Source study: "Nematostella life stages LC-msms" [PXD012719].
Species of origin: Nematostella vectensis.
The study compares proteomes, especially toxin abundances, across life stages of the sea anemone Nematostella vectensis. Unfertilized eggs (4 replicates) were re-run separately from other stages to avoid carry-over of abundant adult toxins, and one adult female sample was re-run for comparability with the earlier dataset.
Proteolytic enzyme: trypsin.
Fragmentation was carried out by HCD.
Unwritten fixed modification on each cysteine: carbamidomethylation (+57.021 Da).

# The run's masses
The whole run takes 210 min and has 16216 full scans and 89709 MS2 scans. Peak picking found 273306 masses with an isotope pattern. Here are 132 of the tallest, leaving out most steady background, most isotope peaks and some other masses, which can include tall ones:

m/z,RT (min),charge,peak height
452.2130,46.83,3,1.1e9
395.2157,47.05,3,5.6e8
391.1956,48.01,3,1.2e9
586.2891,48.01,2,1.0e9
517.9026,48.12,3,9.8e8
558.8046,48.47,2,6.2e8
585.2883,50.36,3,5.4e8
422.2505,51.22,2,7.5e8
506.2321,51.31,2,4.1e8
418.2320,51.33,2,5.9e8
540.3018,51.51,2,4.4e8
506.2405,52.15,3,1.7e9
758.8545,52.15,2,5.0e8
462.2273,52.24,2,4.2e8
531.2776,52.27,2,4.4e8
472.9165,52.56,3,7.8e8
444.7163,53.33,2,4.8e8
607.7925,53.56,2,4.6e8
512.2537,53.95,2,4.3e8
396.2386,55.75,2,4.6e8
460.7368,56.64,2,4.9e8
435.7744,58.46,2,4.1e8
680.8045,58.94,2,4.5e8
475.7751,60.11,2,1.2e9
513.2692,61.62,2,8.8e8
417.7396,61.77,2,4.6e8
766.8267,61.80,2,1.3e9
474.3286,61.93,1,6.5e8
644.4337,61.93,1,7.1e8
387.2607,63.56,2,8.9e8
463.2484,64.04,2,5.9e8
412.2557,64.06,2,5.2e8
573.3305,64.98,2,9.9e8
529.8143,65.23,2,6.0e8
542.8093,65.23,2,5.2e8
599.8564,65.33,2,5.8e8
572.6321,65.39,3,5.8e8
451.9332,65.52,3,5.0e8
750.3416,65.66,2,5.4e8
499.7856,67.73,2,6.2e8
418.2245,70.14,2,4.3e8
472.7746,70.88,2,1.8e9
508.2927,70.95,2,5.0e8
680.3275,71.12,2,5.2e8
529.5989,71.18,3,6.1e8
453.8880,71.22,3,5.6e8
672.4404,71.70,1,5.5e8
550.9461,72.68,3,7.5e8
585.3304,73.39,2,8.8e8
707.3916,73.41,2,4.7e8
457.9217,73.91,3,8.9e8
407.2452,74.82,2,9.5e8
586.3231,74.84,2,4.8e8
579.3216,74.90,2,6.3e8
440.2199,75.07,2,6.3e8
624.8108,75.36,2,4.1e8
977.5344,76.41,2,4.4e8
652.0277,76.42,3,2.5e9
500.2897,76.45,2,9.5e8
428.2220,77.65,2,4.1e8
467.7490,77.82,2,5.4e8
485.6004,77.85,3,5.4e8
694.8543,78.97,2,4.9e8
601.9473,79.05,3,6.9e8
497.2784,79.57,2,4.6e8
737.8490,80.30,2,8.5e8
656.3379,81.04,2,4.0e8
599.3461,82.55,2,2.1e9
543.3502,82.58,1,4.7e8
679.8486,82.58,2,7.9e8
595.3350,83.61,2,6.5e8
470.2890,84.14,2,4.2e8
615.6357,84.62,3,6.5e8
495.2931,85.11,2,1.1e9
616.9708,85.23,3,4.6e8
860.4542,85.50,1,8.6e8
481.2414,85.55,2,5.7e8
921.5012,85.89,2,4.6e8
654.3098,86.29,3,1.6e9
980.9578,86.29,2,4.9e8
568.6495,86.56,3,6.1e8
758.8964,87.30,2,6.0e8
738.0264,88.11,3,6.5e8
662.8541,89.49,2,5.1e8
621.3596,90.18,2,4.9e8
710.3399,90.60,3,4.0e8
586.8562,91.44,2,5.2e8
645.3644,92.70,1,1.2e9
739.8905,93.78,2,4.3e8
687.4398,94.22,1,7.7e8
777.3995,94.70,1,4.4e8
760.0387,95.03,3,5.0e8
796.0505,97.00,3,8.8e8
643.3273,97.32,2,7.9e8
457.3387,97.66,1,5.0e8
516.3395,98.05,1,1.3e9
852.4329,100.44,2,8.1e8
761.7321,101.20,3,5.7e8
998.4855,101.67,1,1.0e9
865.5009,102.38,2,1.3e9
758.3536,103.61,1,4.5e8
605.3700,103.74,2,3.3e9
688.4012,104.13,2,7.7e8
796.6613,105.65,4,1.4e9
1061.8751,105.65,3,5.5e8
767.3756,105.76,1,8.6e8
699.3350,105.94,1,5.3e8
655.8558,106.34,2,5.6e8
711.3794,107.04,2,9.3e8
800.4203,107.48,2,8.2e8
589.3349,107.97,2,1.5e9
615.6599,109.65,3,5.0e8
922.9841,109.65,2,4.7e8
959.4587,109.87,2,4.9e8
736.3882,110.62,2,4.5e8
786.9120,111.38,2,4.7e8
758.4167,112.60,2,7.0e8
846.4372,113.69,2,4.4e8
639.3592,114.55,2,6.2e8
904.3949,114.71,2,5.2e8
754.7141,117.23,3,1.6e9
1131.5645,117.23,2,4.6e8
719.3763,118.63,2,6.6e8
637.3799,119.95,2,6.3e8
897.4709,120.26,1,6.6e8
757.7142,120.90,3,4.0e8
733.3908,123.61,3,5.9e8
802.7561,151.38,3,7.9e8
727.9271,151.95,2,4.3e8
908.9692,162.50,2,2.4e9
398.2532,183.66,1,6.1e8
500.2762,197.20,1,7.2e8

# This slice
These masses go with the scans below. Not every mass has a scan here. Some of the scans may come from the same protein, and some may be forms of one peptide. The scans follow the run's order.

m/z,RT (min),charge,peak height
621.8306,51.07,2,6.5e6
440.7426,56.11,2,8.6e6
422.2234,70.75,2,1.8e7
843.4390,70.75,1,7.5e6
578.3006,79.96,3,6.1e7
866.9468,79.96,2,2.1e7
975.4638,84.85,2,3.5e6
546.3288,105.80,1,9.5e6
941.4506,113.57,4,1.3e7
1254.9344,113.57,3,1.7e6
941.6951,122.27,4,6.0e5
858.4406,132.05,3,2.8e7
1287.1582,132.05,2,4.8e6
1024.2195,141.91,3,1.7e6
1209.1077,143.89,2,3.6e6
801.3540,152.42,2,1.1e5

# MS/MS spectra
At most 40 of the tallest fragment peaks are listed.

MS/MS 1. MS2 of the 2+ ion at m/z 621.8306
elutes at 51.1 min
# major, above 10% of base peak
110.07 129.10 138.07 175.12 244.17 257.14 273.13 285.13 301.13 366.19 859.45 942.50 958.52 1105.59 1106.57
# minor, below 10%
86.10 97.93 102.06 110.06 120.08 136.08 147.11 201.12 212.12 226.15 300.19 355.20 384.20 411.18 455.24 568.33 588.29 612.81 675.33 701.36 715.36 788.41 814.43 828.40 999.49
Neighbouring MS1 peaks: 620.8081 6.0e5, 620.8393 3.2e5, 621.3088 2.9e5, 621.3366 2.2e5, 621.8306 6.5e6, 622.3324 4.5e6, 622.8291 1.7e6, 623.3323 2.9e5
Labelled peaks: {"147.11": "y1 +K", "244.17": "y2 +P", "675.33": "y6", "788.41": "y7 +L", "859.45": "y8 +A", "958.52": "y9 +V", "1105.59": "y10 +F", "285.13": "b2 +HF", "384.20": "b3 +V", "455.24": "b4 +A", "568.33": "b5 +L", "999.49": "b9", "129.10": "y1-H2O", "226.15": "y2-H2O", "355.20": "y3-H2O", "366.19": "b3-H2O", "257.14": "a2", "201.12": "int(LS)", "86.10": "imm L/I", "102.06": "imm E", "110.07": "imm H", "120.08": "imm F"}
Best candidate: HFVALSTNEPK
How sure: 0.99
Competing matches: n/a
Protein: Glucose-6-phosphate isomerase (NEMVEDRAFT_v1g189712, A7SGU1)

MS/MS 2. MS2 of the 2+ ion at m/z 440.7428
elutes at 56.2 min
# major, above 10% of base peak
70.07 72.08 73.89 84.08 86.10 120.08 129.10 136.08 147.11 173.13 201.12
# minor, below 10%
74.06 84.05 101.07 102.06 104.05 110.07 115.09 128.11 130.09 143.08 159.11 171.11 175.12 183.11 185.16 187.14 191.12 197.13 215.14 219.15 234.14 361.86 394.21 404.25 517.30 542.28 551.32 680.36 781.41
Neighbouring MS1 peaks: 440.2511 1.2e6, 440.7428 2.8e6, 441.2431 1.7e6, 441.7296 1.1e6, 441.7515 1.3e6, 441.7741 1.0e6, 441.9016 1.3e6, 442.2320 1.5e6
Labelled peaks: {"147.11": "y1 +K", "234.14": "y2 +S", "404.25": "y4 +GI", "551.32": "y5 +F", "680.36": "y6 +E", "781.41": "y7 +T", "201.12": "b2 +VT", "129.10": "y1-H2O", "130.09": "y1-NH3", "183.11": "b2-H2O", "173.13": "a2", "171.11": "int(GI)", "72.08": "imm V", "74.06": "imm T", "84.05": "imm E-H2O", "84.08": "imm K-NH3", "86.10": "imm L/I", "102.06": "imm E", "120.08": "imm F"}
Best candidate: VTEFGISK
How sure: 0.99
Competing matches: n/a
Protein: Glucose-6-phosphate isomerase (NEMVEDRAFT_v1g189712, A7SGU1)

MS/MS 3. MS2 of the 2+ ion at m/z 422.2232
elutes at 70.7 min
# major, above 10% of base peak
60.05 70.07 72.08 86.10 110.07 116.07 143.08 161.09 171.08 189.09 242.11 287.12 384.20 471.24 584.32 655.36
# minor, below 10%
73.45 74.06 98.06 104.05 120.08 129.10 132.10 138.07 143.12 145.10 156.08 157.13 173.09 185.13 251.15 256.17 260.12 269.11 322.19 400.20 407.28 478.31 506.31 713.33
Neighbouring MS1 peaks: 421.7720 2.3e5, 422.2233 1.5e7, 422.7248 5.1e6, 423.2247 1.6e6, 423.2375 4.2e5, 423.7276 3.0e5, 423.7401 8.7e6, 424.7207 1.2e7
Labelled peaks: {"287.12": "y2 +HM", "400.20": "y3 +L", "471.24": "y4 +A", "584.32": "y5 +L", "655.36": "y6 +A", "189.09": "b2 +ST", "260.12": "b3 +A", "269.11": "y2-H2O", "171.08": "b2-H2O", "242.11": "b3-H2O", "60.05": "a1", "161.09": "a2", "145.10": "int(TA-CO)", "157.13": "int(AL-CO)", "173.09": "int(TA)", "185.13": "int(AL)", "251.15": "int(LH)", "256.17": "int(ALA)", "322.19": "int(ALH)", "74.06": "imm T", "86.10": "imm L/I", "104.05": "imm M", "110.07": "imm H"}
Best candidate: STALALHM
How sure: 0.99
Competing matches: n/a
Protein: Glucose-6-phosphate isomerase (NEMVEDRAFT_v1g189712, A7SGU1)

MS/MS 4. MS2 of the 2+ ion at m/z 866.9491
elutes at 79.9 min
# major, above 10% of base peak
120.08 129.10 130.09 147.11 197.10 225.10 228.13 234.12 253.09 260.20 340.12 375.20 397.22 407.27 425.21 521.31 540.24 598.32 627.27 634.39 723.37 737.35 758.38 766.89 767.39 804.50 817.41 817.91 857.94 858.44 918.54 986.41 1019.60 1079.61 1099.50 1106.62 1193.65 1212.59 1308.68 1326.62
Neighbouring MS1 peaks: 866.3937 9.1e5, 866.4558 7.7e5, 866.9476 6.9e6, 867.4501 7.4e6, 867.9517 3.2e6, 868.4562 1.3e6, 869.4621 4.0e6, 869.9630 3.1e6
Labelled peaks: {"147.11": "y1 +K", "260.20": "y2 +I", "407.27": "y3 +F", "521.31": "y4 +N", "634.39": "y5 +I", "804.50": "y7 +GL", "918.54": "y8 +N", "1106.62": "y10 +ST", "1193.65": "y11 +S", "1308.68": "y12 +D", "723.37": "y13++ +H", "766.89": "y14++ +S", "817.41": "y15++ +T", "425.21": "b4", "540.24": "b5 +D", "627.27": "b6 +S", "986.41": "b10", "1099.50": "b11 +L", "1212.59": "b12 +I", "1326.62": "b13 +N", "737.35": "b14++ +F", "129.10": "y1-H2O", "130.09": "y1-NH3", "397.22": "a4", "857.94": "p-H2O++", "197.10": "int(SH-CO)", "225.10": "int(SH)", "228.13": "int(IN)", "253.09": "int(HD)", "340.12": "int(SHD)", "375.20": "int(INF)", "120.08": "imm F", "767.39": "y14++ 13C", "817.91": "y15++ 13C", "858.44": "p-H2O++ 13C"}
Best candidate: VTSHDSSTNGLINFIK
How sure: 0.99
Competing matches: n/a
Protein: Glucose-6-phosphate isomerase (NEMVEDRAFT_v1g189712, A7SGU1)

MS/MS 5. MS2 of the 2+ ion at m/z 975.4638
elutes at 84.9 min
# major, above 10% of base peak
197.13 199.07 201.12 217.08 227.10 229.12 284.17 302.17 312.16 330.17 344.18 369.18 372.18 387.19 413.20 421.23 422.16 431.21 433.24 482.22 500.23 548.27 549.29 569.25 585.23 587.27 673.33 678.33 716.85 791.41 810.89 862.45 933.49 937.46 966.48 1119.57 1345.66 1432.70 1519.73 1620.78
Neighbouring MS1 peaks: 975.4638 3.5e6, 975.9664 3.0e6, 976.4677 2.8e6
Labelled peaks: {"421.23": "y3 +HHK", "549.29": "y4 +Q", "678.33": "y5 +E", "791.41": "y6 +L", "862.45": "y7 +A", "933.49": "y8 +A", "1119.57": "y9 +W", "1345.66": "y11 +PE", "673.33": "y11++", "1432.70": "y12 +S", "716.85": "y12++", "1519.73": "y13 +S", "1620.78": "y14 +T", "810.89": "y14++", "217.08": "b2 +[Acetyl]-SS", "330.17": "b3 +L", "431.21": "b4 +T", "199.07": "b2-H2O", "312.16": "b3-H2O", "413.20": "b4-H2O", "500.23": "b5-H2O", "587.27": "b6-H2O", "302.17": "a3", "201.12": "int(SL)", "227.10": "int(PE)"}
Best candidate: [Acetyl]-SSLTSSPEWAALEQHHK
How sure: 0.90
Competing matches: n/a
Protein: Glucose-6-phosphate isomerase (NEMVEDRAFT_v1g189712, A7SGU1)

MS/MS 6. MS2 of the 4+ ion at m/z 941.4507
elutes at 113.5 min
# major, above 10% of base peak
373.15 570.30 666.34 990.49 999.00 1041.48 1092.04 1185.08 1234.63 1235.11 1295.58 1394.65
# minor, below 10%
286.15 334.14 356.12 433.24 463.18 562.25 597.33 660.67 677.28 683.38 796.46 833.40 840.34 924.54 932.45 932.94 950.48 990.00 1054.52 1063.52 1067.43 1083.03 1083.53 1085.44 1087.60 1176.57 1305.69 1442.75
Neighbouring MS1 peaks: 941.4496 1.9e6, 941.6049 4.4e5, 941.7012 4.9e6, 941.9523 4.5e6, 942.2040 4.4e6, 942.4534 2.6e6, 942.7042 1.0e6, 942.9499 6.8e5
Labelled peaks: {"433.24": "y4", "570.30": "y5 +H", "683.38": "y6 +I", "796.46": "y7 +L", "1305.69": "y11", "1442.75": "y12 +H", "950.48": "y17++", "999.00": "y18++ +P", "666.34": "y18+++", "1063.52": "y19++ +E", "1092.04": "y20++ +G", "1185.08": "y21++ +W", "334.14": "b3 +FGE", "463.18": "b4 +E", "562.25": "b5 +V", "677.28": "b6 +D", "840.34": "b7 +Y", "1085.44": "b10 +STG", "1295.58": "b12 +PI", "1394.65": "b13 +V", "990.00": "y18-H2O++", "990.49": "y18-NH3++", "1054.52": "y19-H2O++", "1083.03": "y20-H2O++", "1083.53": "y20-NH3++", "1176.57": "y21-NH3++", "1067.43": "b10-H2O", "286.15": "int(VW)", "373.15": "int(WGE)"}
Best candidate: FGEEVDYSTGPIVWGEPGTNGQHAFYQLIHQGTK
How sure: 0.99
Competing matches: n/a
Protein: Glucose-6-phosphate isomerase (NEMVEDRAFT_v1g189712, A7SGU1)

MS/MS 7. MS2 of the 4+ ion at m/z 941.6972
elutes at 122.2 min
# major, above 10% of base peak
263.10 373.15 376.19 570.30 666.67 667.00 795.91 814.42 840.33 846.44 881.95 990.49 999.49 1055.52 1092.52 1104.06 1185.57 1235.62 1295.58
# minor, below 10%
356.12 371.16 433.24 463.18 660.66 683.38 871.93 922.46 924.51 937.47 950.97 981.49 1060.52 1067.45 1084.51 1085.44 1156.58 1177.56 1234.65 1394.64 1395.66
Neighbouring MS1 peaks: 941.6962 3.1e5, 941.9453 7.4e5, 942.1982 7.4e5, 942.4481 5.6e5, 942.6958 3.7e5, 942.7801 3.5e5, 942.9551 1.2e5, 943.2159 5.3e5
Against scan 6, this peptide measures about 0.99 Da heavier. Recurring here: scan 6's b4, b7, b10, b12, b13, y4, y5 and y6. Shifted by that mass, divided by the ion's charge: scan 6's y17++ to 950.97, y18++ to 999.49, y18+++ to 666.67, y20++ to 1092.52, y21++ to 1185.57.
Labelled peaks: {"433.24": "y4", "570.30": "y5 +H", "683.38": "y6 +I", "1234.65": "y10", "814.42": "y14++", "871.93": "y15++ +N[Deamidated]", "922.46": "y16++ +T", "950.97": "y17++ +G", "999.49": "y18++ +P", "666.67": "y18+++", "1092.52": "y20++ +GE", "1185.57": "y21++ +W", "463.18": "b4", "840.33": "b7 +VDY", "1085.44": "b10 +STG", "1295.58": "b12 +PI", "1394.64": "b13 +V", "990.49": "y18-H2O++", "1055.52": "y19-NH3++", "1067.45": "b10-H2O", "371.16": "int(PGTN[Deamidated])", "373.15": "int(WGE)", "1395.66": "b13 13C"}
Best candidate: FGEEVDYSTGPIVWGEPGTN[Deamidated]GQHAFYQLIHQGTK
How sure: 0.90
Competing matches: n/a
Protein: Glucose-6-phosphate isomerase (NEMVEDRAFT_v1g189712, A7SGU1)

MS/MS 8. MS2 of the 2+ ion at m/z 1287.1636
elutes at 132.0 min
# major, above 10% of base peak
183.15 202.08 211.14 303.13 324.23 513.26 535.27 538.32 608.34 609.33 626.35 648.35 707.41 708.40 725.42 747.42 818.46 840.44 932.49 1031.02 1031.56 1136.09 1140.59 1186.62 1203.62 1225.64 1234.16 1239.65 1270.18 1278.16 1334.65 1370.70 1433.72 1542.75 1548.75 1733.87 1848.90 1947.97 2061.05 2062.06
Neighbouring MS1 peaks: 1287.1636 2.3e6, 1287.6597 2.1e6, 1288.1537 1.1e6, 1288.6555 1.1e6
Labelled peaks: {"535.27": "y4", "648.35": "y5 +L", "747.42": "y6 +V", "818.46": "y7 +A", "932.49": "y8 +N", "1031.56": "y9 +V", "1203.62": "y11 +GD", "1334.65": "y12 +M", "1433.72": "y13 +V", "1548.75": "y14 +D", "1733.87": "y16 +GK", "1848.90": "y17 +D", "1947.97": "y18 +V", "2061.05": "y19 +L", "1031.02": "y19++", "1136.09": "y21++ +PI", "1186.62": "y22++ +T", "202.08": "b2 +SN", "303.13": "b3 +T", "513.26": "b5 +PI", "626.35": "b6 +L", "725.42": "b7 +V", "840.44": "b8 +D", "1140.59": "b11 +GKD", "1239.65": "b12 +V", "1370.70": "b13 +M", "1542.75": "b15 +GD", "608.34": "b6-H2O", "609.33": "b6-NH3", "707.41": "b7-H2O", "708.40": "b7-NH3", "1278.16": "p-H2O++", "183.15": "int(PI-CO)", "211.14": "int(PI)", "324.23": "int(PIL)", "538.32": "int(PILVD)", "2062.06": "y19 13C"}
Best candidate: SNTPILVDGKDVMGDVNAVLTQMR
How sure: 0.99
Competing matches: n/a
Protein: Glucose-6-phosphate isomerase (NEMVEDRAFT_v1g189712, A7SGU1)

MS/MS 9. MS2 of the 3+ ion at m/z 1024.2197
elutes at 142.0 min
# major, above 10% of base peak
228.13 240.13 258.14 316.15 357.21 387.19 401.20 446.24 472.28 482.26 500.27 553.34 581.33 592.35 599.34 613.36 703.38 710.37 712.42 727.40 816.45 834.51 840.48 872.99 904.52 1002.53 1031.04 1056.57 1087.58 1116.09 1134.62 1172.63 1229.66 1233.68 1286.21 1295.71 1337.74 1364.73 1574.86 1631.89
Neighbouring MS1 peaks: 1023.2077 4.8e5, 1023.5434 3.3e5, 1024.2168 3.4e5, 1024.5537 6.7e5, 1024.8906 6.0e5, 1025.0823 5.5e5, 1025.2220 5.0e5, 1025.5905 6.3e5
Labelled peaks: {"592.35": "y5", "904.52": "y8 +ALQ", "1134.62": "y10 +TE", "1233.68": "y11 +V", "1364.73": "y12 +M", "1574.86": "y14 +PL", "1631.89": "y15 +G", "816.45": "y15++", "872.99": "y16++ +L", "1002.53": "y19++ +GSD", "1031.04": "y20++ +G", "1087.58": "y21++ +I", "1116.09": "y22++ +G", "1172.63": "y23++ +I", "1229.66": "y24++ +N", "401.20": "b4", "500.27": "b5 +V", "613.36": "b6 +I", "727.40": "b7 +N", "840.48": "b8 +I", "703.38": "y6-NH3", "482.26": "b5-H2O", "710.37": "b7-NH3", "472.28": "a5", "228.13": "int(IN)", "316.15": "int(TDV)", "446.24": "int(PYGK)"}
Best candidate: AITDVINIGIGGSDLGPLMVTEALQPYGKK
How sure: 0.99
Competing matches: n/a
Protein: Glucose-6-phosphate isomerase (NEMVEDRAFT_v1g189712, A7SGU1)

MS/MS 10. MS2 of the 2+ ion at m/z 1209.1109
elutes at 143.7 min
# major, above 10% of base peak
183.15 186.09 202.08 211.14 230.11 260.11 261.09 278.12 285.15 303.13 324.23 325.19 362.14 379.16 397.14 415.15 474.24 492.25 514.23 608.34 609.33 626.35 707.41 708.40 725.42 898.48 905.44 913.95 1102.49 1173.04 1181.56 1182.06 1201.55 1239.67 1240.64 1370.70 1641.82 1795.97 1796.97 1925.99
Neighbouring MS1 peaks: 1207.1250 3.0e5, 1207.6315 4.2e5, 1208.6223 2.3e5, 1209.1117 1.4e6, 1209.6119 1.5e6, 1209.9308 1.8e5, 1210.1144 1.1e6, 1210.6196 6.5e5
Against scan 8, the neutral mass is about 156.11 Da lighter. Shared peaks include that scan's b2, b3, b6, b7 and b13. Moved by the same mass: scan 8's y4 to 379.16 (y3 here), y5 to 492.25 (y4 here).
Labelled peaks: {"278.12": "y2 +QM", "379.16": "y3 +T", "492.25": "y4 +L", "202.08": "b2 +SN", "303.13": "b3 +T", "626.35": "b6 +PIL", "725.42": "b7 +V", "1370.70": "b13", "1641.82": "b16 +GDV", "913.95": "b18++ +NA", "260.11": "y2-H2O", "261.09": "y2-NH3", "362.14": "y3-NH3", "474.24": "y4-H2O", "608.34": "b6-H2O", "707.41": "b7-H2O", "708.40": "b7-NH3", "905.44": "b18-NH3++", "183.15": "int(PI-CO)", "186.09": "int(NA)", "211.14": "int(PI)", "230.11": "int(TQ)", "285.15": "int(VNA)", "324.23": "int(PIL)"}
Best candidate: SNTPILVDGKDVMGDVNAVLTQM
How sure: 0.99
Competing matches: n/a
Protein: Glucose-6-phosphate isomerase (NEMVEDRAFT_v1g189712, A7SGU1)

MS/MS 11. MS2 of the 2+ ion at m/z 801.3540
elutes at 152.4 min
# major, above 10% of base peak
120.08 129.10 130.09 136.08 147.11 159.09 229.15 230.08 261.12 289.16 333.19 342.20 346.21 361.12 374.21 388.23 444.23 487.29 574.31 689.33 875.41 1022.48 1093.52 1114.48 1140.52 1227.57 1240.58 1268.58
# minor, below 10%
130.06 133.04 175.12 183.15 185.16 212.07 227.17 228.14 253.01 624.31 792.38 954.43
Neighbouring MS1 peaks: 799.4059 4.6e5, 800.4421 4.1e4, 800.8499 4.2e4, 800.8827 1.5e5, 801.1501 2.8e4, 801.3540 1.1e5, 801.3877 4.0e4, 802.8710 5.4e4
Labelled peaks: {"175.12": "y1 +R", "289.16": "y3 +GG", "388.23": "y4 +V", "574.31": "y5 +W", "689.33": "y6 +D", "875.41": "y7 +W", "1022.48": "y8 +F", "1093.52": "y9 +A", "1240.58": "y10 +F", "230.08": "b2 +DN", "361.12": "b3 +M", "212.07": "b2-H2O", "120.08": "imm F", "159.09": "imm W"}
Best candidate: DNMFAFWDWVGGR at M+1
How sure: 0.99
Competing matches: n/a
Protein: Glucose-6-phosphate isomerase (NEMVEDRAFT_v1g189712, A7SGU1)

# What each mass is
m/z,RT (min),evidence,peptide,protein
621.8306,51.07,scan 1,HFVALSTNEPK,Glucose-6-phosphate isomerase (A7SGU1)
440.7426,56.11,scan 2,VTEFGISK,Glucose-6-phosphate isomerase (A7SGU1)
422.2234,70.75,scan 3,STALALHM,Glucose-6-phosphate isomerase (A7SGU1)
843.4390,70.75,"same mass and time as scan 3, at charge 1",STALALHM,Glucose-6-phosphate isomerase (A7SGU1)
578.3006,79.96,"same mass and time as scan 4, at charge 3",VTSHDSSTNGLINFIK,Glucose-6-phosphate isomerase (A7SGU1)
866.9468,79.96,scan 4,VTSHDSSTNGLINFIK,Glucose-6-phosphate isomerase (A7SGU1)
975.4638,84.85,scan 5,[Acetyl]-SSLTSSPEWAALEQHHK,Glucose-6-phosphate isomerase (A7SGU1)
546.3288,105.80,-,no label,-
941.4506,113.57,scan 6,FGEEVDYSTGPIVWGEPGTNGQHAFYQLIHQGTK,Glucose-6-phosphate isomerase (A7SGU1)
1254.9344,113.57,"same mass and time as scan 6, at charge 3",FGEEVDYSTGPIVWGEPGTNGQHAFYQLIHQGTK,Glucose-6-phosphate isomerase (A7SGU1)
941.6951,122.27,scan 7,FGEEVDYSTGPIVWGEPGTN[Deamidated]GQHAFYQLIHQGTK,Glucose-6-phosphate isomerase (A7SGU1)
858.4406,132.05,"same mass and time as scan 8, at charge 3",SNTPILVDGKDVMGDVNAVLTQMR,Glucose-6-phosphate isomerase (A7SGU1)
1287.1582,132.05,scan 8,SNTPILVDGKDVMGDVNAVLTQMR,Glucose-6-phosphate isomerase (A7SGU1)
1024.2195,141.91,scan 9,AITDVINIGIGGSDLGPLMVTEALQPYGKK,Glucose-6-phosphate isomerase (A7SGU1)
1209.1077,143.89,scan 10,SNTPILVDGKDVMGDVNAVLTQM,Glucose-6-phosphate isomerase (A7SGU1)
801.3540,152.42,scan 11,DNMFAFWDWVGGR at M+1,Glucose-6-phosphate isomerase (A7SGU1)

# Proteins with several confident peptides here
- Scans 1, 2, 3, 4, 5, 6, 7, 8, 9, 10 and 11: 10 peptides of Glucose-6-phosphate isomerase (NEMVEDRAFT_v1g189712, A7SGU1). These scans cover residues 2-26, 107-130, 148-177, 242-273, 369-402 and 537-552 of its 557 residues.